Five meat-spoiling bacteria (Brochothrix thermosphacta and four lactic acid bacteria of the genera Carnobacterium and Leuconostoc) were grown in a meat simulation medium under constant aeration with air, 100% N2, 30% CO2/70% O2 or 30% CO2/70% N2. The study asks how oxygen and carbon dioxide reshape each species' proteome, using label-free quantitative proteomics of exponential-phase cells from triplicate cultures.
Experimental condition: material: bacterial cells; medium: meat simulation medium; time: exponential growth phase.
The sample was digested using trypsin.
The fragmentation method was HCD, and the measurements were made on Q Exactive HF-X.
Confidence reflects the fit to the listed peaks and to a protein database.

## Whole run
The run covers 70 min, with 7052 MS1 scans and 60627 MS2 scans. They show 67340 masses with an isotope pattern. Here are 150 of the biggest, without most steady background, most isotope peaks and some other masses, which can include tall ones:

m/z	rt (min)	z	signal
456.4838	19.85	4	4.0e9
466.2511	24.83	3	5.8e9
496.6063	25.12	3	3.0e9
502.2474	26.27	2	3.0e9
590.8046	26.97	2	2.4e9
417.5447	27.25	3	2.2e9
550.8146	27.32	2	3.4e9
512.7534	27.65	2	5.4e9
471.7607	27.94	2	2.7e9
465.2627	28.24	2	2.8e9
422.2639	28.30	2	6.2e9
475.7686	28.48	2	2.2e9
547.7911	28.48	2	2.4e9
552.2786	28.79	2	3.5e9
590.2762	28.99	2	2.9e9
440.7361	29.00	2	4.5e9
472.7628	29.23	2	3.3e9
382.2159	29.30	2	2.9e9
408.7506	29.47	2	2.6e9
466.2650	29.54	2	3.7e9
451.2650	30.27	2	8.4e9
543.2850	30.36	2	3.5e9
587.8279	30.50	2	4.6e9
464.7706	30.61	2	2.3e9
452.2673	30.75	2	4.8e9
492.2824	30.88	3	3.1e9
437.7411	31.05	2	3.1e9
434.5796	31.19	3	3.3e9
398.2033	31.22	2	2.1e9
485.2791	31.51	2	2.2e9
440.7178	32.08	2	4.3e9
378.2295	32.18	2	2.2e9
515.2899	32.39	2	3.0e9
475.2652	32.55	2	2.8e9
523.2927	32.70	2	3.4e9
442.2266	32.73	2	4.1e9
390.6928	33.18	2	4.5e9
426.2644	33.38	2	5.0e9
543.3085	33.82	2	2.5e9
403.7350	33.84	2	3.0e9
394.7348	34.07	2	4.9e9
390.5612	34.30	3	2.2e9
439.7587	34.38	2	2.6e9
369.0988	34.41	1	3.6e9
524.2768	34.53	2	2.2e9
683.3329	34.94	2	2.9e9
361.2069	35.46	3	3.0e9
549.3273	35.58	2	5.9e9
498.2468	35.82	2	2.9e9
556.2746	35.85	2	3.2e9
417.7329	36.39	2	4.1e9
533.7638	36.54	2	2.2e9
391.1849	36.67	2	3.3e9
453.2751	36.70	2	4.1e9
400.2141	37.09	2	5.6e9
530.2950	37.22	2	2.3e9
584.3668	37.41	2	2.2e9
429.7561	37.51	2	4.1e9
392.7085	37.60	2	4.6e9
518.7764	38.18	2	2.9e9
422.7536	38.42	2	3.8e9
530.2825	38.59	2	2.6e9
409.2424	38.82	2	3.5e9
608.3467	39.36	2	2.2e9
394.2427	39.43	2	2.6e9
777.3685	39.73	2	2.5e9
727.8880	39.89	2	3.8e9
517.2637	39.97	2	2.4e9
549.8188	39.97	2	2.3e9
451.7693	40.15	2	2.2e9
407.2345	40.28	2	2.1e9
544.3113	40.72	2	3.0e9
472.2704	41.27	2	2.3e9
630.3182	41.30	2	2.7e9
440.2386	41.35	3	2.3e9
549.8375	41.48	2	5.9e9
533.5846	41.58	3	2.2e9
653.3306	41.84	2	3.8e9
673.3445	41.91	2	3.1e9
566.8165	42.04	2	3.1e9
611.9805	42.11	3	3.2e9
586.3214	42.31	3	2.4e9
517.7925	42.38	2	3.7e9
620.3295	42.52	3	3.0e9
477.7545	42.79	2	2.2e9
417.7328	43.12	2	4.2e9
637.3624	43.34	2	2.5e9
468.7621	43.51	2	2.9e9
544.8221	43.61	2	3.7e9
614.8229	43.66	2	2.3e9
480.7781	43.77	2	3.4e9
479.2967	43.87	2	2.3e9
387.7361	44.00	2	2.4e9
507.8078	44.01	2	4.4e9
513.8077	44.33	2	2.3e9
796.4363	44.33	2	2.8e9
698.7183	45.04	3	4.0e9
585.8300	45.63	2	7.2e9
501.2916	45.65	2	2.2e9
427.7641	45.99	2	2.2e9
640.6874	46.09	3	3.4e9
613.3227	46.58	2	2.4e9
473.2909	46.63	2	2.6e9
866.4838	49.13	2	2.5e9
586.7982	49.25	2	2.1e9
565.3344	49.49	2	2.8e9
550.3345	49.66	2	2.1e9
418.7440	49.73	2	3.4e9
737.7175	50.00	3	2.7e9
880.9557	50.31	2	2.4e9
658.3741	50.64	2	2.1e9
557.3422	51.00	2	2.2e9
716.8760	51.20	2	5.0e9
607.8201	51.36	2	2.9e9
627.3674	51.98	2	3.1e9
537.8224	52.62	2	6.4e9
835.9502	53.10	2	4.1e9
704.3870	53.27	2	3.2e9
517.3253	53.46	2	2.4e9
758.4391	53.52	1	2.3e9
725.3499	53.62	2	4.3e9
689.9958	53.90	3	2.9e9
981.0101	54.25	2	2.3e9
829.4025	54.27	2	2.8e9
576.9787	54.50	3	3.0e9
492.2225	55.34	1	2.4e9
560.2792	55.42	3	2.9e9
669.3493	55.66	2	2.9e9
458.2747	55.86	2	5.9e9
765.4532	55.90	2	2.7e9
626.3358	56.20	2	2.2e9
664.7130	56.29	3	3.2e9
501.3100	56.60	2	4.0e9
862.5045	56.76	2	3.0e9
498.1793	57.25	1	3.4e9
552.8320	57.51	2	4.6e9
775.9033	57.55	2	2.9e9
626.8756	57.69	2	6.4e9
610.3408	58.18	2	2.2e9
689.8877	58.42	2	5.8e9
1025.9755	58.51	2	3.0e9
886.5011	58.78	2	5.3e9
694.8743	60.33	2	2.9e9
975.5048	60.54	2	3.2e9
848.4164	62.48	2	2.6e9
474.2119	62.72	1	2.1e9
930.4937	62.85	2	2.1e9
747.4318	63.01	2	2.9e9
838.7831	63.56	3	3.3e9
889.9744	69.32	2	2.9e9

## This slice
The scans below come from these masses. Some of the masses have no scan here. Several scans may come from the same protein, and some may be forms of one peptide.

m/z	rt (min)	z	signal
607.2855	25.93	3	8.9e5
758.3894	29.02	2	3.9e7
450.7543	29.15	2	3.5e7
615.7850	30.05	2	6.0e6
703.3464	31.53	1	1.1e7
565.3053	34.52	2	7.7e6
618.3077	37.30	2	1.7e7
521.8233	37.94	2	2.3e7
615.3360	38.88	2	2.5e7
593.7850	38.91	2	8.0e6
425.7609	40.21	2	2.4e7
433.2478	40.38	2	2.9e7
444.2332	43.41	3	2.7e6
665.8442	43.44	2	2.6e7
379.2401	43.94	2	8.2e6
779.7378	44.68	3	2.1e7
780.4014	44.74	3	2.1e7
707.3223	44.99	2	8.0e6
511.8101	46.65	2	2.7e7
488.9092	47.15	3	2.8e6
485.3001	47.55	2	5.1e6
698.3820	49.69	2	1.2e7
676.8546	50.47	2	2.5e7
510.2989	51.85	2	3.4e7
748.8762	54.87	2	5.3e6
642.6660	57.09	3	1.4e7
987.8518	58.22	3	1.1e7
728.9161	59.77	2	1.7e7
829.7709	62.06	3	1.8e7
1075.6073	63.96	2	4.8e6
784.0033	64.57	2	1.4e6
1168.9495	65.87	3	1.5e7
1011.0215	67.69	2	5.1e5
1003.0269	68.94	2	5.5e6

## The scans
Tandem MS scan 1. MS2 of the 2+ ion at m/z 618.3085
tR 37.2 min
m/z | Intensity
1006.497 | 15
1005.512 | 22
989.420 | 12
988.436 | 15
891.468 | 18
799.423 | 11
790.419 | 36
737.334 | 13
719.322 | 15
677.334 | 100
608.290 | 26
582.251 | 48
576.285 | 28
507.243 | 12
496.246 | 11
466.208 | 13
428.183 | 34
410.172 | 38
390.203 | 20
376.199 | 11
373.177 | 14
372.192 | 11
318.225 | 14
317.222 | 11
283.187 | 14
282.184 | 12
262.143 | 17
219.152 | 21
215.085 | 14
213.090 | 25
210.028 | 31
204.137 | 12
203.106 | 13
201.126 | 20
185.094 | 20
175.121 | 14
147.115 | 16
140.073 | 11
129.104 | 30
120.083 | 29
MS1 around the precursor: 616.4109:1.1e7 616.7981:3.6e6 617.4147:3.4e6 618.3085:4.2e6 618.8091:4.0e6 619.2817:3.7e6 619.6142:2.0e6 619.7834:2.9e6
Marked peaks:
* 147.115 = y1 +K
* 262.143 = y2 +D
* 390.203 = y3 +Q
* 576.285 = y4 +W
* 677.334 = y5 +T
* 790.419 = y6 +I
* 891.468 = y7 +T
* 1005.512 = y8 +N
* 129.104 = y1-H2O
* 372.192 = y3-H2O
* 373.177 = y3-NH3
* 213.090 = b2-H2O
* 428.183 = b4-H2O
* 203.106 = a2
Match: ETNTITWQDK 99%
From: Cyclic-di-AMP phosphodiesterase (KII88_08400, A0AB35G168)

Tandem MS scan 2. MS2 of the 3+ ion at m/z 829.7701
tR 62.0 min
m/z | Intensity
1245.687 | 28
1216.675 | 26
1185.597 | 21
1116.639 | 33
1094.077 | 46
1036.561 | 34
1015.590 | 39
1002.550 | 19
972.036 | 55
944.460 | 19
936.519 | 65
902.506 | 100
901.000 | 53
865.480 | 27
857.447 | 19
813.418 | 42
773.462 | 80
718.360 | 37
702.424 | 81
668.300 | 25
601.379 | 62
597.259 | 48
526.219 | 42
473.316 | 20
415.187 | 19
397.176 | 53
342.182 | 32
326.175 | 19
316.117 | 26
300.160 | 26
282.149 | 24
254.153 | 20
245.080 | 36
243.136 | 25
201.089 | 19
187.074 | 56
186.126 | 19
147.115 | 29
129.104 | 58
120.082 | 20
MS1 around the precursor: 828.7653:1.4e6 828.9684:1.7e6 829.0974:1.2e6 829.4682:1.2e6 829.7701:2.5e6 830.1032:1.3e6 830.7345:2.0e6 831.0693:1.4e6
Marked peaks: no ion series assigned
Match: unassigned

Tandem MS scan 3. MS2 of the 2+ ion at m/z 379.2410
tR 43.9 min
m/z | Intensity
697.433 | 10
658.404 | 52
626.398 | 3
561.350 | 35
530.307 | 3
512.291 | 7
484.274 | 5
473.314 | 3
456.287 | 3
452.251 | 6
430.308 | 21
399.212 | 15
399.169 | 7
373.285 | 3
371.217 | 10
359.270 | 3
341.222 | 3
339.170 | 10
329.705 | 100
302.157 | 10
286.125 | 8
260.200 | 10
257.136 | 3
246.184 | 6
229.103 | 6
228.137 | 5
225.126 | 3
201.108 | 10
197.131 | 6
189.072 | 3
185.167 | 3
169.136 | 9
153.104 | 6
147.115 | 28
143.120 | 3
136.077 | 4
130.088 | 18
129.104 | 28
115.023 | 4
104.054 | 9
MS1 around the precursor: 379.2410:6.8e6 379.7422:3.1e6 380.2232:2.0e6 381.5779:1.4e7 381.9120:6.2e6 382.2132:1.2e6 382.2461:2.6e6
Marked peaks:
* 147.115 = y1 +K
* 260.200 = y2 +L
* 373.285 = y3 +L
* 430.308 = y4 +G
* 561.350 = y5 +M
* 658.404 = y6 +P
* 329.705 = y6++
* 197.131 = b2 +VP
* 129.104 = y1-H2O
* 130.088 = y1-NH3
* 169.136 = a2
* 189.072 = MG internal
* 201.108 = PM-CO internal
* 229.103 = PM internal
* 286.125 = PMG internal
* 302.157 = MGL internal
* 399.212 = PMGL internal
* 104.054 = imm M
Match: VPMGLLK 95%
From: 3-hydroxy-3-methylglutaryl coenzyme A reductase (KII88_02735, A0AB35FXZ5)

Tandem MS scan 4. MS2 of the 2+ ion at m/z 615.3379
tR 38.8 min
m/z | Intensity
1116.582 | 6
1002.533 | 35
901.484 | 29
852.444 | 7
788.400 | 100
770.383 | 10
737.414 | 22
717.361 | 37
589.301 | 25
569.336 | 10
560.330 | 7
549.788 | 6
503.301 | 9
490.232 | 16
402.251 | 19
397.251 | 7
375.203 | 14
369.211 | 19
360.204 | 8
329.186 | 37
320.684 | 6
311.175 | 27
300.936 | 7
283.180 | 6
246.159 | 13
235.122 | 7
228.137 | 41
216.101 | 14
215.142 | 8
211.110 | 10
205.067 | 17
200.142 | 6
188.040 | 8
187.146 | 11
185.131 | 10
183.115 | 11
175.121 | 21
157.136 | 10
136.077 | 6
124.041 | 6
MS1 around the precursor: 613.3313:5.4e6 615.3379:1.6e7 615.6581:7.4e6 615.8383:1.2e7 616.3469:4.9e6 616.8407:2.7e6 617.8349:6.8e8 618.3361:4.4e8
Marked peaks:
* 175.121 = y1 +R
* 246.159 = y2 +A
* 375.203 = y3 +E
* 490.232 = y4 +D
* 589.301 = y5 +V
* 717.361 = y6 +Q
* 788.400 = y7 +A
* 901.484 = y8 +L
* 1002.533 = y9 +T
* 1116.582 = y10 +N
* 228.137 = b2 +LN
* 329.186 = b3 +T
* 770.383 = y7-H2O
* 549.788 = y10-H2O++
* 211.110 = b2-NH3
* 311.175 = b3-H2O
* 200.142 = a2
* 157.136 = LA-CO internal
* 185.131 = LA internal
* 187.146 = TL-CO internal
* 215.142 = TL internal
* 216.101 = NT internal
Match: LNTLAQVDEAR 99%
From: 3-hydroxy-3-methylglutaryl coenzyme A reductase (KII88_02735, A0AB35FXZ5)

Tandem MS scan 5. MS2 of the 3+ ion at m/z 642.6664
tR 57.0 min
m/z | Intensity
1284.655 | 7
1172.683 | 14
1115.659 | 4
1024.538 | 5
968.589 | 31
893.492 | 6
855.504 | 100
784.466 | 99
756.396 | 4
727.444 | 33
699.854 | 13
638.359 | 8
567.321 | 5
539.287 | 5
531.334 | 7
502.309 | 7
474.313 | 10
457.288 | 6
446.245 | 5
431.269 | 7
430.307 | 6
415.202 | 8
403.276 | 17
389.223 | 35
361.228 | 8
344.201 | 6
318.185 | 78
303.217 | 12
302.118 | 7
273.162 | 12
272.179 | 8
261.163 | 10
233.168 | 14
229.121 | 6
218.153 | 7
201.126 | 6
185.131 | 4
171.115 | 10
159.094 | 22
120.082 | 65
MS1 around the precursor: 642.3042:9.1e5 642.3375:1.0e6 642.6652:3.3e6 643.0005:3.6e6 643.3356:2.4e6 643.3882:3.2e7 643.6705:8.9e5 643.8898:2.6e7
Marked peaks:
* 303.217 = y2 +KR
* 531.334 = y4 +LD
* 893.492 = y7 +QAY
* 1024.538 = y8 +M
* 1284.655 = y10 +PY
* 699.854 = y11++ +N
* 756.396 = y12++ +I
* 229.121 = b2 +ID
* 415.202 = b3 +W
* 201.126 = a2
* 159.094 = imm W
Match: IDWINPYMQAYLDKR 90%
From: Cyclic-di-AMP phosphodiesterase (KII88_08400, A0AB35G168)
Probably co-isolated: IGFLAGPAELVAK/2 at m/z 643.39, with b2 171.115, y2 218.153, b3 318.185, y4 430.307, b4 431.269, b5 502.309, y7 727.444, y8 784.466, y9 855.504, y10 968.589, y11 1115.659, y12 1172.683

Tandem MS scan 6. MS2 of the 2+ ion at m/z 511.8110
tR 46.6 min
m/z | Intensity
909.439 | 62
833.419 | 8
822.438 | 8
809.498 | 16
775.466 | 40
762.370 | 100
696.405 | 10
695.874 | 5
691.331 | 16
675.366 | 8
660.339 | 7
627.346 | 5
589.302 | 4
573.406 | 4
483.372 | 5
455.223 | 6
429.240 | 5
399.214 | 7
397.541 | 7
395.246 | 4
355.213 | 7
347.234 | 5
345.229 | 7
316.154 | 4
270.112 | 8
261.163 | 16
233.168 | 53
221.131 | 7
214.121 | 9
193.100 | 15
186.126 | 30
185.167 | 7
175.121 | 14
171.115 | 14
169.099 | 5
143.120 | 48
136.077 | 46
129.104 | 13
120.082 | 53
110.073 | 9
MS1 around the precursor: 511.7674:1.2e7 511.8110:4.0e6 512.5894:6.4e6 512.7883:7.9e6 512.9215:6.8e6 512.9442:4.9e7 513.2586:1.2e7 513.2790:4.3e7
Marked peaks:
* 355.213 = y3 +HAK
* 696.405 = y6 +DII
* 809.498 = y7 +L
* 214.121 = b2 +NV
* 129.104 = y1-H2O
* 186.126 = a2
* 110.073 = imm H
Match: NVLDIIHAK 90%
From: 3-hydroxy-3-methylglutaryl coenzyme A reductase (KII88_02735, A0AB35FXZ5)

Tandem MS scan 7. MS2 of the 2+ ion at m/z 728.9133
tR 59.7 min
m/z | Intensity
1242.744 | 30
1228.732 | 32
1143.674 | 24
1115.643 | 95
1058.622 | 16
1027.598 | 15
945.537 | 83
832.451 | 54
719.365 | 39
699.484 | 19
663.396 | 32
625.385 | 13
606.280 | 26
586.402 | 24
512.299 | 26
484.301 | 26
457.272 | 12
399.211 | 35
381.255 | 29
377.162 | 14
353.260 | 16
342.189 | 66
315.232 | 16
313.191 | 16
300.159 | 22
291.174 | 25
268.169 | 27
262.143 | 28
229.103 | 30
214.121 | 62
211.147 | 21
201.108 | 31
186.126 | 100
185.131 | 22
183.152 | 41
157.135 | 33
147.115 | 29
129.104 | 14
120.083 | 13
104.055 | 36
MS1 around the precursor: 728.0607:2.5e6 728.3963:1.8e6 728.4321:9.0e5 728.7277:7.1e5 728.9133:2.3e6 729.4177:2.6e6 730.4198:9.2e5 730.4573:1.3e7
Marked peaks:
* 147.115 = y1 +K
* 606.280 = y5
* 719.365 = y6 +L
* 832.451 = y7 +L
* 945.537 = y8 +I
* 1058.622 = y9 +I
* 1115.643 = y10 +G
* 1228.732 = y11 +I
* 663.396 = y12++ +P
* 229.103 = b2 +MP
* 342.189 = b3 +I
* 399.211 = b4 +G
* 512.299 = b5 +I
* 625.385 = b6 +I
* 129.104 = y1-H2O
* 201.108 = a2
* 484.301 = a5
* 183.152 = PI-CO internal
* 211.147 = PI internal
* 268.169 = PIG internal
* 381.255 = PIGI internal
* 104.055 = imm M
Match: MPIGIILLNDTEK 90%
From: Cyclic-di-AMP phosphodiesterase (KII88_08400, A0AB35G168)

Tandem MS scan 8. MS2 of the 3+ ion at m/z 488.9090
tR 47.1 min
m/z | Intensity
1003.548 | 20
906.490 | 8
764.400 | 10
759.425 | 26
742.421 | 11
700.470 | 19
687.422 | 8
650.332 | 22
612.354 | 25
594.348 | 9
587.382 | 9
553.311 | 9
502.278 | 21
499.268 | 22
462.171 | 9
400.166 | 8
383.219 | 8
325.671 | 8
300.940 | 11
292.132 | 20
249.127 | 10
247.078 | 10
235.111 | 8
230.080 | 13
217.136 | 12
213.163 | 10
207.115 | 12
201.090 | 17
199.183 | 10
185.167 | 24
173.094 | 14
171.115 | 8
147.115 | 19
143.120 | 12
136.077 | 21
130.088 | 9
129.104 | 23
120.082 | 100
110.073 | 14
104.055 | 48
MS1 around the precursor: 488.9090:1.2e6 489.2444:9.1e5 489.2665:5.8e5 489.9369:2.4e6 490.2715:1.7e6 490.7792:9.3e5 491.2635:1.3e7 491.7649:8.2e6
Marked peaks:
* 147.115 = y1 +K
* 499.268 = y4 +TNH
* 612.354 = y5 +L
* 759.425 = y6 +F
* 906.490 = y7 +F
* 1003.548 = y8 +P
* 502.278 = y8++
* 247.078 = b2 +MD
* 462.171 = b4 +NT
* 129.104 = y1-H2O
* 130.088 = y1-NH3
* 594.348 = y5-H2O
* 230.080 = DN internal
* 104.055 = imm M
* 110.073 = imm H
* 120.082 = imm F
Match: MDNTPFFLTNHK 99%
From: Substrate-binding protein (KIJ07_03320, A0ABS7V3C4)

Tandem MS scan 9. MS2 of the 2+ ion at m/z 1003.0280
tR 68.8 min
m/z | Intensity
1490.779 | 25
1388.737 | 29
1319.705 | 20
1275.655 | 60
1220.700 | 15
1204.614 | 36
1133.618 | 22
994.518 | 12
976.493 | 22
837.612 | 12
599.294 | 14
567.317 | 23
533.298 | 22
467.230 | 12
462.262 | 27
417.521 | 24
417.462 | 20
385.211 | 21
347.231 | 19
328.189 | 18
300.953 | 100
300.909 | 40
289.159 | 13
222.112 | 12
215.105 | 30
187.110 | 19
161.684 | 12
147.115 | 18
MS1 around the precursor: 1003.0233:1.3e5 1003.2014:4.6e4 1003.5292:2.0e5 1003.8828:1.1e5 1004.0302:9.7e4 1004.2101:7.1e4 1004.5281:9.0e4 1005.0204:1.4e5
Marked peaks:
* 147.115 = y1 +K
* 462.262 = y4 +TDV
* 533.298 = y5 +A
* 976.493 = y9
* 1204.614 = y11 +DL
* 1275.655 = y12 +A
* 1388.737 = y13 +L
* 215.105 = b2 +DV
* 328.189 = b3 +L
* 385.211 = b4 +G
* 599.294 = b6-H2O
* 187.110 = a2
Match: DVLGMTLADLDQSLATDVK 98%
From: Cyclic-di-AMP phosphodiesterase (KII88_08400, A0AB35G168)

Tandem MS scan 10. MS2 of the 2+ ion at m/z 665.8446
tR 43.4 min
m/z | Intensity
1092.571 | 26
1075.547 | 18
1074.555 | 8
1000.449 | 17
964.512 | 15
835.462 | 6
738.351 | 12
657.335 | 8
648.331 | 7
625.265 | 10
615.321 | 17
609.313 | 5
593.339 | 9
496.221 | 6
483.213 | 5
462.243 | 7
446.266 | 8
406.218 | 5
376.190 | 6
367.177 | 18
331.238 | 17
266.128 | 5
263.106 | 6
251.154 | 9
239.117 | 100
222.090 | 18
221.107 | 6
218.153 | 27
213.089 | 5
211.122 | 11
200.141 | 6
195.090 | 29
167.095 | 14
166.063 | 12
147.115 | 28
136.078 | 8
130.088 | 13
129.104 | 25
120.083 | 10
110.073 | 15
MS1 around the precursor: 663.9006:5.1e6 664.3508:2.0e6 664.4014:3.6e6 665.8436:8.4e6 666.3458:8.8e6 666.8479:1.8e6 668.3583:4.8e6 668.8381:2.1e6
Marked peaks:
* 147.115 = y1 +K
* 218.153 = y2 +A
* 331.238 = y3 +I
* 446.266 = y4 +D
* 593.339 = y5 +F
* 835.462 = y7 +EI
* 964.512 = y8 +E
* 1092.571 = y9 +Q
* 615.321 = y10++ +H
* 239.117 = b2 +TH
* 367.177 = b3 +Q
* 496.221 = b4 +E
* 625.265 = b5 +E
* 738.351 = b6 +I
* 1000.449 = b8 +FD
* 129.104 = y1-H2O
* 130.088 = y1-NH3
* 200.141 = y2-H2O
* 1074.555 = y9-H2O
* 1075.547 = y9-NH3
* 221.107 = b2-H2O
* 211.122 = a2
* 657.335 = p-NH3++
* 263.106 = FD internal
* 266.128 = HQ internal
* 376.190 = IFD internal
* 110.073 = imm H
* 120.083 = imm F
Match: THQEEIFDIAK 99%
From: 3-hydroxy-3-methylglutaryl coenzyme A reductase (KII88_02735, A0AB35FXZ5)

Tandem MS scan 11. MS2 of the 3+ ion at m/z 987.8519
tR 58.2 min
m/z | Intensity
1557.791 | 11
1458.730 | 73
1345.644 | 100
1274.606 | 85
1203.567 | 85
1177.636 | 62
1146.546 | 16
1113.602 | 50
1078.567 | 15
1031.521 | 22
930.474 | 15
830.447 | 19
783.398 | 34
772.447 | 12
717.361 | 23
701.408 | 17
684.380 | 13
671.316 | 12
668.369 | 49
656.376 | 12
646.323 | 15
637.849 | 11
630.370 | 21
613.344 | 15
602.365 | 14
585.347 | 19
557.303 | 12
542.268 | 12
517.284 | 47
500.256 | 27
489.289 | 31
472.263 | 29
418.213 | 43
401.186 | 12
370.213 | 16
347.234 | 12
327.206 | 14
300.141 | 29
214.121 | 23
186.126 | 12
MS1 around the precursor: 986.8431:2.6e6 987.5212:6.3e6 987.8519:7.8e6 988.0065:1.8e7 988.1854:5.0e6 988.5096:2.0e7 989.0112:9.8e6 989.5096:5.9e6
Marked peaks: no ion series assigned
Match: unknown

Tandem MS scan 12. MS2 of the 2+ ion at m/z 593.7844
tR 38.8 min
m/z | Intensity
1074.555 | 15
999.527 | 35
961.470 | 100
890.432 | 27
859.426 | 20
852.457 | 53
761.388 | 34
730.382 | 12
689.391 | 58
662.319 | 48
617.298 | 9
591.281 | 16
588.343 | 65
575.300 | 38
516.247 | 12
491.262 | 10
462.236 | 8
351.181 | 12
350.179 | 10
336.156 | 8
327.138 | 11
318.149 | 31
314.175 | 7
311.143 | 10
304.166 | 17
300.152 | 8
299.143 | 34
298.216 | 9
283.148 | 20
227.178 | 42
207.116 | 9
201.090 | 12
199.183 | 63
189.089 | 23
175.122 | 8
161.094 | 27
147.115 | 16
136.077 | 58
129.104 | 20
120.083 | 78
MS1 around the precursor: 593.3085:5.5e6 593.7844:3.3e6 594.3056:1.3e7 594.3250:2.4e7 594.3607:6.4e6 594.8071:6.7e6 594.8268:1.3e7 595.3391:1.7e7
Marked peaks:
* 175.122 = y1 +R
* 304.166 = y2 +E
* 516.247 = y4 +PD
* 617.298 = y5 +T
* 730.382 = y6 +L
* 859.426 = y7 +E
* 327.138 = b2 +YY
* 299.143 = a2
* 136.077 = imm Y
Match: YYELTPDER with an M+1 precursor 95%
From: 3-hydroxy-3-methylglutaryl coenzyme A reductase (KII88_02735, A0AB35FXZ5)

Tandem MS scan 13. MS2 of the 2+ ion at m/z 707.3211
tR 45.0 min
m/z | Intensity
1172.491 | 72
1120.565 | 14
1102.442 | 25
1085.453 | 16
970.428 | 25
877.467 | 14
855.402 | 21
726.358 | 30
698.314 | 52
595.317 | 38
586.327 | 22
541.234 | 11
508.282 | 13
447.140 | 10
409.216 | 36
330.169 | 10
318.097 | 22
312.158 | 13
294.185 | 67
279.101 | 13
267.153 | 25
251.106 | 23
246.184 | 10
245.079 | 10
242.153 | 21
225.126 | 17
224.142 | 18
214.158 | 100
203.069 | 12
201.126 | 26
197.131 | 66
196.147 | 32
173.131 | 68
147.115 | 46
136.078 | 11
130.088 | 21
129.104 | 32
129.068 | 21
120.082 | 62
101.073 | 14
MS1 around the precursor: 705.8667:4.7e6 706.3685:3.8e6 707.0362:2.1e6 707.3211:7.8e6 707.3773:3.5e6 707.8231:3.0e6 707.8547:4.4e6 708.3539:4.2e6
Marked peaks:
* 147.115 = y1 +K
* 294.185 = y2 +F
* 409.216 = y3 +D
* 508.282 = y4 +V
* 595.317 = y5 +S
* 726.358 = y6 +M
* 855.402 = y7 +E
* 970.428 = y8 +D
* 1085.453 = y9 +D
* 1172.491 = y10 +S
* 242.153 = b2 +QI
* 129.104 = y1-H2O
* 130.088 = y1-NH3
* 224.142 = b2-H2O
* 225.126 = b2-NH3
* 312.158 = b3-NH3
* 541.234 = b5-H2O
* 1102.442 = b10-H2O
* 101.073 = a1
* 214.158 = a2
* 698.314 = p-H2O++
* 173.131 = IS-CO internal
* 201.126 = IS internal
* 203.069 = SD internal
* 245.079 = DE internal
* 318.097 = SDD internal
* 447.140 = SDDE internal
* 120.082 = imm F
Match: QISDDEMSVDFK 99%
From: 3-hydroxy-3-methylglutaryl coenzyme A reductase (KII88_02735, A0AB35FXZ5)

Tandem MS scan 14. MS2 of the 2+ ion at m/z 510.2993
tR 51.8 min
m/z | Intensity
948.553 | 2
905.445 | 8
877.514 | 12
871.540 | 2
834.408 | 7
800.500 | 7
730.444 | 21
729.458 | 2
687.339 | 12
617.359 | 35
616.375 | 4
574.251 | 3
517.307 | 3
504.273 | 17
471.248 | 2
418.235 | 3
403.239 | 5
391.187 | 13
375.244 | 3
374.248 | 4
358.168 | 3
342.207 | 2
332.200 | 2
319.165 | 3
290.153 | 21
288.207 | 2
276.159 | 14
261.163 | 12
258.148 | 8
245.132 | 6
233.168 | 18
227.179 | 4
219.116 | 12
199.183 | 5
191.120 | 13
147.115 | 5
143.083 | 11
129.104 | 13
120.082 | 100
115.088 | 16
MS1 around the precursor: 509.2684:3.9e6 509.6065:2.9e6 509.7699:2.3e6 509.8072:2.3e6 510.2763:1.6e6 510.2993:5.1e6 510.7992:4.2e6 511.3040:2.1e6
Marked peaks:
* 147.115 = y1 +K
* 276.159 = y2 +E
* 391.187 = y3 +D
* 504.273 = y4 +I
* 617.359 = y5 +I
* 730.444 = y6 +L
* 877.514 = y7 +F
* 948.553 = y8 +A
* 143.083 = b2 +AA
* 290.153 = b3 +F
* 403.239 = b4 +L
* 129.104 = y1-H2O
* 258.148 = y2-H2O
* 115.088 = a2
* 375.244 = a4
* 191.120 = AF-CO internal
* 199.183 = LI-CO internal
* 219.116 = AF internal
* 227.179 = LI internal
* 233.168 = FL-CO internal
* 261.163 = FL internal
* 332.200 = AFL internal
* 342.207 = IID internal
* 358.168 = IDE internal
* 374.248 = FLI internal
* 471.248 = IIDE internal
* 120.082 = imm F
Match: AAFLIIDEK 99%
From: Cyclic-di-AMP phosphodiesterase (KII88_08400, A0AB35G168)

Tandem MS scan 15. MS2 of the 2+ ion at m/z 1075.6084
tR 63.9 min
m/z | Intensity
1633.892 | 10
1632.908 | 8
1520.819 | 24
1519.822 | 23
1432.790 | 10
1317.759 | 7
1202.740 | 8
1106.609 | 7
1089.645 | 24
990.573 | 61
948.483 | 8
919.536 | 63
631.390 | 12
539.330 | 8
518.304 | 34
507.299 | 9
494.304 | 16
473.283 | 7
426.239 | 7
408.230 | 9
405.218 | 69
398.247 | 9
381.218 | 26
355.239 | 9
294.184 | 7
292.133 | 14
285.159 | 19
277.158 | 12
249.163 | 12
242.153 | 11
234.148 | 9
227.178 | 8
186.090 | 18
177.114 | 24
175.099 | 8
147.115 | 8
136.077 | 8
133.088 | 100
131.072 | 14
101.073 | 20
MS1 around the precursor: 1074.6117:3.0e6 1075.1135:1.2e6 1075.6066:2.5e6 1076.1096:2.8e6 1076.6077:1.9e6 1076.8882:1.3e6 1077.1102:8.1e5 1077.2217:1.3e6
Marked peaks:
* 147.115 = y1 +K
* 234.148 = y2 +S
* 381.218 = y3 +F
* 494.304 = y4 +I
* 919.536 = y8
* 990.573 = y9 +A
* 1089.645 = y10 +V
* 1202.740 = y11 +L
* 1317.759 = y12 +D
* 1432.790 = y13 +D
* 1519.822 = y14 +S
* 1632.908 = y15 +L
* 277.158 = b2 +LY
* 405.218 = b3 +Q
* 518.304 = b4 +L
* 631.390 = b5 +L
* 948.483 = b8 +SDD
* 249.163 = a2
* 227.178 = LL internal
* 242.153 = QL internal
* 292.133 = YQ internal
* 355.239 = QLL internal
* 426.239 = PNTL internal
* 539.330 = PNTLI internal
* 101.073 = imm Q
* 136.077 = imm Y
* 1520.819 = y14 13C
Match: LYQLLSDDLVAPNTLIFSK 99%
From: Substrate-binding protein (KIJ07_03320, A0ABS7V3C4)

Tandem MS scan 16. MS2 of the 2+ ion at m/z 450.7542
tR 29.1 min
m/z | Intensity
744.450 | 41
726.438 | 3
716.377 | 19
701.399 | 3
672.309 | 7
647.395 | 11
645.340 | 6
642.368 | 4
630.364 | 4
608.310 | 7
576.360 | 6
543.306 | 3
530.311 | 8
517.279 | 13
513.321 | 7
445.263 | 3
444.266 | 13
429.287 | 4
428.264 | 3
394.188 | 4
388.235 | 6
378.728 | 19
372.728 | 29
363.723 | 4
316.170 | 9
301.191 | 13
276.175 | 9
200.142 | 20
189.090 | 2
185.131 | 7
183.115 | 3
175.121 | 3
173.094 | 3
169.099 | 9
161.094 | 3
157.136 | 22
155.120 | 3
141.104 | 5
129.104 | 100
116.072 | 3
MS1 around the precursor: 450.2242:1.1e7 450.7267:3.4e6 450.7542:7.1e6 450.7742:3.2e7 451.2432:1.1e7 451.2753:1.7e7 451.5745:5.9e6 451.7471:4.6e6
Marked peaks:
* 175.121 = y1 +R
* 530.311 = y5
* 645.340 = y6 +D
* 716.377 = y7 +A
* 185.131 = b2 +AI
* 157.136 = a2
Match: AIADGGIQR 90%
From: 3-hydroxy-3-methylglutaryl coenzyme A reductase (KII88_02735, A0AB35FXZ5)

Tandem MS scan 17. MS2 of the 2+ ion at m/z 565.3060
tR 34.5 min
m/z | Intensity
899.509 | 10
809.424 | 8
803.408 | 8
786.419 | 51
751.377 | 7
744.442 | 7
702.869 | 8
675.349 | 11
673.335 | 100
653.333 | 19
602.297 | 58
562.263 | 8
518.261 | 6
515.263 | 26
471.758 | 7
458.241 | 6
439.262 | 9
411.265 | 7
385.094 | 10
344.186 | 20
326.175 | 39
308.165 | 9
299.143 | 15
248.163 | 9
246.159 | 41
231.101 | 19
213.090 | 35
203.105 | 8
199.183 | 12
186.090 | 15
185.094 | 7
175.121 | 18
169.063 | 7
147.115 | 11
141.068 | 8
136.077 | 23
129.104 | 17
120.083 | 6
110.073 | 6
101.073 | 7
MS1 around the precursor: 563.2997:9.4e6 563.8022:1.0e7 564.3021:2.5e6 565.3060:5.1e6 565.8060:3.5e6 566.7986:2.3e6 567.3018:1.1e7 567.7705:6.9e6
Marked peaks:
* 175.121 = y1 +R
* 246.159 = y2 +A
* 458.241 = y4 +PD
* 515.263 = y5 +G
* 602.297 = y6 +S
* 673.335 = y7 +A
* 786.419 = y8 +I
* 899.509 = y9 +I
* 231.101 = b2 +ET
* 344.186 = b3 +I
* 213.090 = b2-H2O
* 326.175 = b3-H2O
* 439.262 = b4-H2O
* 203.105 = a2
Match: ETIIASGPDAR 99%
From: Substrate-binding protein (KIJ07_03320, A0ABS7V3C4)

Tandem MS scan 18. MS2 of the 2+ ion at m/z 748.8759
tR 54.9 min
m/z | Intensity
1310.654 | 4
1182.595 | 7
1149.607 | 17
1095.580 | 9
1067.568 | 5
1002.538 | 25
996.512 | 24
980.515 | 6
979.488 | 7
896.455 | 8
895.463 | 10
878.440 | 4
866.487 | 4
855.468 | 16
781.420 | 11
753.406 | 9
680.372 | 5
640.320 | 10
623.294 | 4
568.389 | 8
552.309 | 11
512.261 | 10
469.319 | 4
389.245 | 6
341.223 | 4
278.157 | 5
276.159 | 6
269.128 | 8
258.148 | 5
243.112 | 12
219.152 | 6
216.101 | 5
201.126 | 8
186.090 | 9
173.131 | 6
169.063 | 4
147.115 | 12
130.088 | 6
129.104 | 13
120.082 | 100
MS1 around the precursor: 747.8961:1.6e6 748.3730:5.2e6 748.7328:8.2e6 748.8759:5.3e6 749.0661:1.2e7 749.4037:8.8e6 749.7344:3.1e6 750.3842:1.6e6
Marked peaks:
* 147.115 = y1 +K
* 278.157 = y2 +M
* 512.261 = y4 +SF
* 640.320 = y5 +Q
* 753.406 = y6 +I
* 866.487 = y7 +L
* 1067.568 = y9 +SN
* 1182.595 = y10 +D
* 1310.654 = y12 +GA
* 186.090 = b2 +AN
* 243.112 = b3 +G
* 129.104 = y1-H2O
* 130.088 = y1-NH3
* 623.294 = y5-NH3
* 169.063 = b2-NH3
* 216.101 = QS internal
* 341.223 = NLI internal
* 120.082 = imm F
Match: ANGADSNLIQSFMK with an M+1 precursor 99%
From: Cyclic-di-AMP phosphodiesterase (KII88_08400, A0AB35G168)

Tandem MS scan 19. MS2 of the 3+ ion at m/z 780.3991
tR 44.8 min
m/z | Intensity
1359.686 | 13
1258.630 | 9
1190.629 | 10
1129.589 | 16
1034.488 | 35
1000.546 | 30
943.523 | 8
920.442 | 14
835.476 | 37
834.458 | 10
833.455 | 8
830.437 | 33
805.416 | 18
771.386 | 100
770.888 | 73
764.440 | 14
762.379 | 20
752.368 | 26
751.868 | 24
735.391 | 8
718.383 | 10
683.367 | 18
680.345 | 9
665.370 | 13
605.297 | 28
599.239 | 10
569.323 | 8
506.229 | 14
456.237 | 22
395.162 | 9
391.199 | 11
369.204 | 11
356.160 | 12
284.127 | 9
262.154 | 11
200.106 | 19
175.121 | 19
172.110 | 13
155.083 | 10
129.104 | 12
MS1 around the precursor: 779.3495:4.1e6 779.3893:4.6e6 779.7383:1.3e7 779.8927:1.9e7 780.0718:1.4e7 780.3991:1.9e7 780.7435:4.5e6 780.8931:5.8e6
Marked peaks:
* 175.121 = y1 +R
* 262.154 = y2 +S
* 391.199 = y3 +E
* 506.229 = y4 +D
* 605.297 = y5 +V
* 718.383 = y6 +I
* 805.416 = y7 +S
* 920.442 = y8 +D
* 1034.488 = y9 +N
* 751.868 = y14++
* 665.370 = b6
* 764.440 = b7 +V
* 835.476 = b8 +A
* 1190.629 = b12
* 356.160 = PGSN internal
* 752.368 = y14++ 13C
Match: KNPPDIVAPGSNINDSIVDESR with an M+2 precursor 75%; else KNPPDIVAPGSN[Deamidated]INDSIVDESR with an M+1 precursor 15%
A deamidated peptide is hard to tell from a heavier isotope of the unmodified one.
From: Cyclic-di-AMP phosphodiesterase (KII88_08400, A0AB35G168)

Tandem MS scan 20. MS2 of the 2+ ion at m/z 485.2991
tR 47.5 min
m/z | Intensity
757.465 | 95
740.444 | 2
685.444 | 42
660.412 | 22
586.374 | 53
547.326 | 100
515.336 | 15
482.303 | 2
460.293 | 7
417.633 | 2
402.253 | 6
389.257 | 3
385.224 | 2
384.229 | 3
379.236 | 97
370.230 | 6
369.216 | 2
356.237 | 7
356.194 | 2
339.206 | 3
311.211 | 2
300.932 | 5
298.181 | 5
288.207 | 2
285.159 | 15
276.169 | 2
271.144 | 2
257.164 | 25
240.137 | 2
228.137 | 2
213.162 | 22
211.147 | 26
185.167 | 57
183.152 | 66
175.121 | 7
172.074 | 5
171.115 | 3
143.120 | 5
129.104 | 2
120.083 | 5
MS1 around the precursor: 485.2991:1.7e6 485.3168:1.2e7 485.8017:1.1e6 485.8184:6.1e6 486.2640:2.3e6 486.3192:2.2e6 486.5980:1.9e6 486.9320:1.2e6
Marked peaks:
* 175.121 = y1 +R
* 288.207 = y2 +I
* 402.253 = y3 +N
* 515.336 = y4 +I
* 586.374 = y5 +A
* 685.444 = y6 +V
* 172.074 = b3 +GGG
* 285.159 = b4 +L
* 384.229 = b5 +V
* 385.224 = y3-NH3
* 257.164 = a4
* 228.137 = GGL internal
Match: GGGLVAINIR 90%
From: 3-hydroxy-3-methylglutaryl coenzyme A reductase (KII88_02735, A0AB35FXZ5)

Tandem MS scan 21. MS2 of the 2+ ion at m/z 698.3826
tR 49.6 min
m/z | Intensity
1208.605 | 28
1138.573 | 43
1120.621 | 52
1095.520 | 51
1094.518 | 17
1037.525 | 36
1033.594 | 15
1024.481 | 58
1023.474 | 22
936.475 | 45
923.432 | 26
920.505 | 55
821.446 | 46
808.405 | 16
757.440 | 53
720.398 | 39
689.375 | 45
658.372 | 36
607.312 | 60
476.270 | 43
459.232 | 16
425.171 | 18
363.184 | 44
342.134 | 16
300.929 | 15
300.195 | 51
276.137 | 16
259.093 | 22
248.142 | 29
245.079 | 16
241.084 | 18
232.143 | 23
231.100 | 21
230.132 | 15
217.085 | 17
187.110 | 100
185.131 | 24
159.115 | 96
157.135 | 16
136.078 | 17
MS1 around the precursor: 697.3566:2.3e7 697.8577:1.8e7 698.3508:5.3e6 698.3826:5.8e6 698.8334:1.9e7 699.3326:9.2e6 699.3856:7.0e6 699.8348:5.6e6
Marked peaks:
* 658.372 = y5
* 757.440 = y6 +V
* 920.505 = y7 +Y
* 1033.594 = y8 +L
* 1120.621 = y9 +S
* 276.137 = b2 +QF
* 459.232 = b4-NH3
* 248.142 = a2
* 689.375 = p-H2O++
* 136.078 = imm Y
Match: QFSLYVQQNLR 99%
From: Cyclic-di-AMP phosphodiesterase (KII88_08400, A0AB35G168)
Probably co-isolated: EETTDTLMIMGR/2 at m/z 698.83, with y2 232.143, b2 259.093, y3 363.184, y4 476.270, y5 607.312, y6 720.398, y7 821.446, y8 936.475, y9 1037.525, y10 1138.573

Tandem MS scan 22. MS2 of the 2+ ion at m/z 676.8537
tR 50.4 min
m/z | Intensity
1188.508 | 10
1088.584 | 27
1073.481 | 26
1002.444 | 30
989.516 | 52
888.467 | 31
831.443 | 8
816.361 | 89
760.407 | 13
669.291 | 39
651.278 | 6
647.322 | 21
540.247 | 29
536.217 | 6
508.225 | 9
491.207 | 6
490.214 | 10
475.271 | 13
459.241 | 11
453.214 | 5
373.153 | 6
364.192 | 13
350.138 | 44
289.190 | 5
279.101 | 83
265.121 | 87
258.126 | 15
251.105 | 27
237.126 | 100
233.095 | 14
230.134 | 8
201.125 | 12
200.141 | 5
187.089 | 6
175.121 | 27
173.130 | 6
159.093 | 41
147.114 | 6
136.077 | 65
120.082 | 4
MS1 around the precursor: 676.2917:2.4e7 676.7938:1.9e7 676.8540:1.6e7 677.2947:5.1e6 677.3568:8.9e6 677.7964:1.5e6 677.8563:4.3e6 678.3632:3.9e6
Marked peaks:
* 147.114 = y1 +K
* 289.190 = y3 +AA
* 475.271 = y4 +W
* 647.322 = y6 +GD
* 760.407 = y7 +L
* 831.443 = y8 +A
* 888.467 = y9 +G
* 989.516 = y10 +T
* 1088.584 = y11 +V
* 265.121 = b2 +TY
* 364.192 = b3 +V
* 200.141 = y2-H2O
* 201.125 = y2-NH3
* 237.126 = a2
* 230.134 = WA-CO internal
* 258.126 = WA internal
* 373.153 = DWA internal
* 136.077 = imm Y
* 159.093 = imm W
Match: TYVTGALGDWAAK 99%
From: Cyclic-di-AMP phosphodiesterase (KII88_08400, A0AB35G168)
Probably co-isolated: YDAWFESYDR/2 at m/z 676.29, with y1 175.121, b2 279.101, b3 350.138, y3 453.214, b4 536.217, y4 540.247, y5 669.291, y6 816.361, y7 1002.444, y8 1073.481, y9 1188.508

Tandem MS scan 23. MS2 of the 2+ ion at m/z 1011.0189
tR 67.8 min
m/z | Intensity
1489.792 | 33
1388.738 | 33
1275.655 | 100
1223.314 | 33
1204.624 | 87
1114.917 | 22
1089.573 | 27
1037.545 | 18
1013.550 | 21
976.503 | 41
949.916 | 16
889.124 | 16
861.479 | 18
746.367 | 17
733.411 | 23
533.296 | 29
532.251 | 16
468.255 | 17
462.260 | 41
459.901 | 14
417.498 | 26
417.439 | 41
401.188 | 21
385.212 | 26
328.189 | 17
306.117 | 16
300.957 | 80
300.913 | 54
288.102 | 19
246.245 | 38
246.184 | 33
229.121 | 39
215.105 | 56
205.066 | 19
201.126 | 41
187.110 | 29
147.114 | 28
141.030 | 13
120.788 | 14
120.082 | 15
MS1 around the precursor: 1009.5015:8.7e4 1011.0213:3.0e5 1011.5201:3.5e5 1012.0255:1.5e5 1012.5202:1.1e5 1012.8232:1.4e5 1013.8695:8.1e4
Against scan 9, the neutral mass is about 15.98 Da heavier. The peaks in common include that scan's b4, y1, y4, y5, y9, y11, y12 and y13.
Marked peaks:
* 147.114 = y1 +K
* 246.184 = y2 +V
* 462.260 = y4 +TD
* 533.296 = y5 +A
* 733.411 = y7 +SL
* 861.479 = y8 +Q
* 976.503 = y9 +D
* 1204.624 = y11 +DL
* 1275.655 = y12 +A
* 1388.738 = y13 +L
* 1489.792 = y14 +T
* 215.105 = b2 +DV
* 328.189 = b3 +L
* 385.212 = b4 +G
* 532.251 = b5 +M[Oxidation]
* 187.110 = a2
* 201.126 = SL internal
* 205.066 = GM[Oxidation] internal
* 229.121 = DL internal
* 288.102 = GM[Oxidation]T-H2O internal
* 306.117 = GM[Oxidation]T internal
Match: DVLGM[Oxidation]TLADLDQSLATDVK 99%
From: Cyclic-di-AMP phosphodiesterase (KII88_08400, A0AB35G168)

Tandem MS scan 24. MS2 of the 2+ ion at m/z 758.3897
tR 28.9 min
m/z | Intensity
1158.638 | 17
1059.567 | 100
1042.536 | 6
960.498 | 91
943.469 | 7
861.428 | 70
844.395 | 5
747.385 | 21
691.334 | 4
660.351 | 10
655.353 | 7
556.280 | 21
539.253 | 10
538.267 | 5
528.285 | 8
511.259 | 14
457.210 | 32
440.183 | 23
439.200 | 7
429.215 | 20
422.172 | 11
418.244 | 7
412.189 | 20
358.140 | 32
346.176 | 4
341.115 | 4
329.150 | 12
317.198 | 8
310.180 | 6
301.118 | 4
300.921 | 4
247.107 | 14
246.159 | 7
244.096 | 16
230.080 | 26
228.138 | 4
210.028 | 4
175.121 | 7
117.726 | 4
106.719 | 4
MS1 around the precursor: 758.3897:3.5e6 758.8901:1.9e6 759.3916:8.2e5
Marked peaks:
* 175.121 = y1 +R
* 246.159 = y2 +A
* 317.198 = y3 +A
* 418.244 = y4 +T
* 660.351 = y6 +NQ
* 747.385 = y7 +S
* 861.428 = y8 +N
* 960.498 = y9 +V
* 1059.567 = y10 +V
* 1158.638 = y11 +V
* 230.080 = b3 +GGD
* 358.140 = b4 +Q
* 457.210 = b5 +V
* 556.280 = b6 +V
* 655.353 = b7 +V
* 844.395 = y8-NH3
* 943.469 = y9-NH3
* 1042.536 = y10-NH3
* 341.115 = b4-NH3
* 439.200 = b5-H2O
* 440.183 = b5-NH3
* 538.267 = b6-H2O
* 539.253 = b6-NH3
* 429.215 = a5
* 528.285 = a6
* 228.138 = QV internal
* 244.096 = DQ internal
* 301.118 = GDQ internal
Match: GGDQVVVNSNQTAAR 99%
From: Cyclic-di-AMP phosphodiesterase (KII88_08400, A0AB35G168)

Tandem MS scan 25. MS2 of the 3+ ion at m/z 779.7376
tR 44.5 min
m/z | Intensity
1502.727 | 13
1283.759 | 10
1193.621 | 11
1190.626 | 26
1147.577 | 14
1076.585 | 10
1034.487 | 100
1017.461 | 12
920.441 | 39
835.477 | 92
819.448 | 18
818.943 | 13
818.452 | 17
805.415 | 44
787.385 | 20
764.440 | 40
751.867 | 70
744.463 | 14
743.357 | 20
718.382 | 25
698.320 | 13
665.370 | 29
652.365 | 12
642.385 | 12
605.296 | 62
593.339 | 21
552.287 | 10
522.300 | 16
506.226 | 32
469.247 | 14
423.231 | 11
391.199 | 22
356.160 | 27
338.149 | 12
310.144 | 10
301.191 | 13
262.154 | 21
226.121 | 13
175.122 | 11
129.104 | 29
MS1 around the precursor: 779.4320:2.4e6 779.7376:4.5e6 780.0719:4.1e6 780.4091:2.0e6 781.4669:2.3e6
Marked peaks:
* 175.122 = y1 +R
* 262.154 = y2 +S
* 391.199 = y3 +E
* 506.226 = y4 +D
* 605.296 = y5 +V
* 718.382 = y6 +I
* 805.415 = y7 +S
* 920.441 = y8 +D
* 1034.487 = y9 +N
* 1147.577 = y10 +I
* 1502.727 = y14
* 751.867 = y14++
* 787.385 = y15++ +A
* 552.287 = b5
* 665.370 = b6 +I
* 764.440 = b7 +V
* 835.477 = b8 +A
* 1076.585 = b11 +PGS
* 1190.626 = b12 +N
* 652.365 = b13++ +I
* 1017.461 = y9-NH3
* 743.357 = y14-NH3++
* 226.121 = b2-NH3
* 818.452 = b8-NH3
* 310.144 = PPD internal
* 356.160 = PGSN internal
* 423.231 = PPDI internal
* 469.247 = PGSNI internal
* 522.300 = PPDIV internal
* 593.339 = PPDIVA internal
Match: KNPPDIVAPGSNINDSIVDESR 99%
From: Cyclic-di-AMP phosphodiesterase (KII88_08400, A0AB35G168)

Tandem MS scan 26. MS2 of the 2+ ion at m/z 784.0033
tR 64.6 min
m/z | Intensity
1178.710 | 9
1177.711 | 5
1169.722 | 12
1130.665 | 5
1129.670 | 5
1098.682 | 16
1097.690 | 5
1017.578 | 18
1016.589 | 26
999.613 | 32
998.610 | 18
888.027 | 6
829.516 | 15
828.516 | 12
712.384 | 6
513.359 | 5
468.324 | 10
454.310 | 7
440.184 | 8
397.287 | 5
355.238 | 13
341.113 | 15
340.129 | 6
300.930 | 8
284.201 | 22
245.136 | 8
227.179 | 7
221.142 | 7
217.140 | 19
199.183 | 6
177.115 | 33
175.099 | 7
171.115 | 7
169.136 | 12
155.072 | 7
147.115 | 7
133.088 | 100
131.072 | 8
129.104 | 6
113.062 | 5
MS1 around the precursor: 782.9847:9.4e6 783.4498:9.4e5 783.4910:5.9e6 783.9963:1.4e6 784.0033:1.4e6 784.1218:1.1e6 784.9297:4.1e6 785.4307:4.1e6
Marked peaks:
* 147.115 = y1 +K
* 998.610 = y10
* 1097.690 = y11 +V
* 171.115 = b2 +GI
* 284.201 = b3 +I
* 397.287 = b4 +L
* 468.324 = b5 +A
* 129.104 = y1-H2O
* 999.613 = y10 13C
Match: GIILAVGLAQNLAALK with an M+2 precursor 85%
From: 3-hydroxy-3-methylglutaryl coenzyme A reductase (KII88_02735, A0AB35FXZ5)

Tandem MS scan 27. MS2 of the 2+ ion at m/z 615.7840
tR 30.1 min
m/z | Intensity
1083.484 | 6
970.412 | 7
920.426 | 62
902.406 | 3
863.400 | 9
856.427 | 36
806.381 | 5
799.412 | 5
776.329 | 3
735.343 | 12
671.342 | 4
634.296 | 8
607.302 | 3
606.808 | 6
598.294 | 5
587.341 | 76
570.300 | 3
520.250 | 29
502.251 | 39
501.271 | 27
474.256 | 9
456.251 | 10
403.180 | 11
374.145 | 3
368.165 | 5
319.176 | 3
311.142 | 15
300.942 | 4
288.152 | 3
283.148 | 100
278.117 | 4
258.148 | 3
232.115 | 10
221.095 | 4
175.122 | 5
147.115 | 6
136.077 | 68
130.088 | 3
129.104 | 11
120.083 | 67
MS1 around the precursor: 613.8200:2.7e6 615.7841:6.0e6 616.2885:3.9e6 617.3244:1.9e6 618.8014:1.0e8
Marked peaks:
* 147.115 = y1 +K
* 520.250 = y4 +PM[Oxidation]E
* 634.296 = y5 +N
* 735.343 = y6 +T
* 806.381 = y7 +A
* 863.400 = y8 +G
* 920.426 = y9 +G
* 1083.484 = y10 +Y
* 311.142 = b2 +FY
* 368.165 = b3 +G
* 129.104 = y1-H2O
* 130.088 = y1-NH3
* 258.148 = y2-H2O
* 456.251 = y4-CH4SO
* 671.342 = y6-CH4SO
* 856.427 = y9-CH4SO
* 902.406 = y9-H2O
* 283.148 = a2
* 221.095 = YG internal
* 278.117 = YGG internal
* 374.145 = PM[Oxidation]E internal
* 120.083 = imm F
* 136.077 = imm Y
Match: FYGGATNPM[Oxidation]EK 99%
From: Cyclic-di-AMP phosphodiesterase (KII88_08400, A0AB35G168)

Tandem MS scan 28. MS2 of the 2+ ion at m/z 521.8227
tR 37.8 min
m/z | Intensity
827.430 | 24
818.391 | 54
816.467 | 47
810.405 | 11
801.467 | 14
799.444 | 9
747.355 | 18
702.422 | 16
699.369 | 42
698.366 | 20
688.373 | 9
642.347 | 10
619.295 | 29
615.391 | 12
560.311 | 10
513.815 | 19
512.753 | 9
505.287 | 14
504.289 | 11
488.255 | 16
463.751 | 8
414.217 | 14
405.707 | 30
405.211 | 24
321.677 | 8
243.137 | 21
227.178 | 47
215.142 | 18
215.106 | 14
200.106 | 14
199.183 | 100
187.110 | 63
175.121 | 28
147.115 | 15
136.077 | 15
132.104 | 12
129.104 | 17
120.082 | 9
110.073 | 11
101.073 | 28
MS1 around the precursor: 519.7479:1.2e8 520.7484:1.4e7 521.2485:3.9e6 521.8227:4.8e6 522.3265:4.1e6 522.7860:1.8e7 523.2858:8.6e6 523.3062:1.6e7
Marked peaks:
* 147.115 = y1 +K
* 615.391 = y7
* 702.422 = y8 +S
* 816.467 = y9 +N
* 227.178 = b2 +LL
* 129.104 = y1-H2O
* 799.444 = y9-NH3
* 199.183 = a2
Match: LLNSGGGVVVK 90%
From: 3-hydroxy-3-methylglutaryl coenzyme A reductase (KII88_02735, A0AB35FXZ5)

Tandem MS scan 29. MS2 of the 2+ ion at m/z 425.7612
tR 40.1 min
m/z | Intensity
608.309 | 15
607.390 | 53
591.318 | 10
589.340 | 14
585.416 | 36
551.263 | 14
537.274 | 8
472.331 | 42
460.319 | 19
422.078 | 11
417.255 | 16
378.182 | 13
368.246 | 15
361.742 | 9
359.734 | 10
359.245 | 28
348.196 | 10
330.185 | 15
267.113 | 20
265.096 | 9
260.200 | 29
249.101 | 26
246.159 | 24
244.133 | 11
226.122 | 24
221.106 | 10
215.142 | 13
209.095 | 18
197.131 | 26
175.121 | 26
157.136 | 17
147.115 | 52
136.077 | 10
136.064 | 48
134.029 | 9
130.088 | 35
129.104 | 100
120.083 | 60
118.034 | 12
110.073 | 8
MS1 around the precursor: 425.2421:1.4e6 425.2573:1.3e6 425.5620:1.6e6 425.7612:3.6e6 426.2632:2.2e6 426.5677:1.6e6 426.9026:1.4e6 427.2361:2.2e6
Marked peaks:
* 147.115 = y1 +K
* 260.200 = y2 +L
* 460.319 = y4 +SI
* 607.390 = y5 +F
* 368.246 = y6++ +K
* 244.133 = b2 +DK
* 591.318 = b5 +FSI
* 129.104 = y1-H2O
* 130.088 = y1-NH3
* 359.245 = y6-H2O++
* 359.734 = y6-NH3++
* 226.122 = b2-H2O
* 330.185 = FSI-H2O internal
* 348.196 = FSI internal
* 120.083 = imm F
Match: DKFSILK 99%
From: Cyclic-di-AMP phosphodiesterase (KII88_08400, A0AB35G168)

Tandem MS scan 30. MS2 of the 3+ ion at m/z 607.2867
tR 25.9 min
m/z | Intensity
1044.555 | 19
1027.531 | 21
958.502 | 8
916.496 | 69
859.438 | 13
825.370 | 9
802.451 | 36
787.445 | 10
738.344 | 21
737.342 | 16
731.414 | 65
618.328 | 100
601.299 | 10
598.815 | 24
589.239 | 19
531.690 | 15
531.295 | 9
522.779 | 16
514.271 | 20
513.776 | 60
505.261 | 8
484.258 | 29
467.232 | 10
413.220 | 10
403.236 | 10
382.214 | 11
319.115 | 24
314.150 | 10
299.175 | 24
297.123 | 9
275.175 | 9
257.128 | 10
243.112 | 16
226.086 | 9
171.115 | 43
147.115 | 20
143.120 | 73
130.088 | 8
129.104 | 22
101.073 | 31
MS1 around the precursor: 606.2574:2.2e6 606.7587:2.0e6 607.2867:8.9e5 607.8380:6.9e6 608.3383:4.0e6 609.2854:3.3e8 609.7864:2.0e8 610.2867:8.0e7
Marked peaks: no ion series assigned
Match: no confident match

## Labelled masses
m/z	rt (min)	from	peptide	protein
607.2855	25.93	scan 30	not assigned	-
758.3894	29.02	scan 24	GGDQVVVNSNQTAAR	Cyclic-di-AMP phosphodiesterase (A0AB35G168)
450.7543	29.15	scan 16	AIADGGIQR	3-hydroxy-3-methylglutaryl coenzyme A reductase (A0AB35FXZ5)
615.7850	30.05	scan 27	FYGGATNPM[Oxidation]EK	Cyclic-di-AMP phosphodiesterase (A0AB35G168)
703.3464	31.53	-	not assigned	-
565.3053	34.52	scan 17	ETIIASGPDAR	Substrate-binding protein (A0ABS7V3C4)
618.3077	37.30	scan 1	ETNTITWQDK	Cyclic-di-AMP phosphodiesterase (A0AB35G168)
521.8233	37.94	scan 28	LLNSGGGVVVK	3-hydroxy-3-methylglutaryl coenzyme A reductase (A0AB35FXZ5)
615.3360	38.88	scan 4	LNTLAQVDEAR	3-hydroxy-3-methylglutaryl coenzyme A reductase (A0AB35FXZ5)
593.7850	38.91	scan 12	YYELTPDER with an M+1 precursor	3-hydroxy-3-methylglutaryl coenzyme A reductase (A0AB35FXZ5)
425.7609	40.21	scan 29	DKFSILK	Cyclic-di-AMP phosphodiesterase (A0AB35G168)
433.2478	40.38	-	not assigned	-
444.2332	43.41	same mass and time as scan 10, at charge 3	THQEEIFDIAK	3-hydroxy-3-methylglutaryl coenzyme A reductase (A0AB35FXZ5)
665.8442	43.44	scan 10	THQEEIFDIAK	3-hydroxy-3-methylglutaryl coenzyme A reductase (A0AB35FXZ5)
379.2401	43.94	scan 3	VPMGLLK	3-hydroxy-3-methylglutaryl coenzyme A reductase (A0AB35FXZ5)
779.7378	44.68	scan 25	KNPPDIVAPGSNINDSIVDESR	Cyclic-di-AMP phosphodiesterase (A0AB35G168)
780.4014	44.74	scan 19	KNPPDIVAPGSNINDSIVDESR with an M+2 precursor (uncertain)	Cyclic-di-AMP phosphodiesterase (A0AB35G168)
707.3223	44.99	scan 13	QISDDEMSVDFK	3-hydroxy-3-methylglutaryl coenzyme A reductase (A0AB35FXZ5)
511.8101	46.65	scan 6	NVLDIIHAK	3-hydroxy-3-methylglutaryl coenzyme A reductase (A0AB35FXZ5)
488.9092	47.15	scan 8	MDNTPFFLTNHK	Substrate-binding protein (A0ABS7V3C4)
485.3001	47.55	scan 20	GGGLVAINIR	3-hydroxy-3-methylglutaryl coenzyme A reductase (A0AB35FXZ5)
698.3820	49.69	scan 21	QFSLYVQQNLR	Cyclic-di-AMP phosphodiesterase (A0AB35G168)
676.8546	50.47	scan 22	TYVTGALGDWAAK	Cyclic-di-AMP phosphodiesterase (A0AB35G168)
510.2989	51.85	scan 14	AAFLIIDEK	Cyclic-di-AMP phosphodiesterase (A0AB35G168)
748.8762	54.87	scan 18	ANGADSNLIQSFMK with an M+1 precursor	Cyclic-di-AMP phosphodiesterase (A0AB35G168)
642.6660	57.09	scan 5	IDWINPYMQAYLDKR	Cyclic-di-AMP phosphodiesterase (A0AB35G168)
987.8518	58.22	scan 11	not assigned	-
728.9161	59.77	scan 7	MPIGIILLNDTEK	Cyclic-di-AMP phosphodiesterase (A0AB35G168)
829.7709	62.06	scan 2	not assigned	-
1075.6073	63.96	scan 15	LYQLLSDDLVAPNTLIFSK	Substrate-binding protein (A0ABS7V3C4)
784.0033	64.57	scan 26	GIILAVGLAQNLAALK with an M+2 precursor	3-hydroxy-3-methylglutaryl coenzyme A reductase (A0AB35FXZ5)
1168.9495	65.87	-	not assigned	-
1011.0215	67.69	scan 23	DVLGM[Oxidation]TLADLDQSLATDVK	Cyclic-di-AMP phosphodiesterase (A0AB35G168)
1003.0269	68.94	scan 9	DVLGMTLADLDQSLATDVK	Cyclic-di-AMP phosphodiesterase (A0AB35G168)

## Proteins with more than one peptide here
- Scans 1, 5, 7, 9, 14, 18, 19, 21, 22, 23, 24, 25, 27 and 29: 12 peptides of Cyclic-di-AMP phosphodiesterase (KII88_08400, A0AB35G168). These scans cover residues 92-138, 145-165, 214-226, 254-260, 304-329, 381-389, 404-425 and 543-556 of its 676 residues.
- Scans 3, 4, 6, 10, 12, 13, 16, 20, 26 and 28: 10 peptides of 3-hydroxy-3-methylglutaryl coenzyme A reductase (KII88_02735, A0AB35FXZ5). These scans cover residues 5-13, 48-54, 84-94, 121-131, 141-162, 317-325, 332-356 and 384-394 of its 404 residues.
- Scans 8, 15 and 17: 3 peptides of Substrate-binding protein (KIJ07_03320, A0ABS7V3C4). These scans cover residues 1-12, 46-56 and 102-120 of its 157 residues.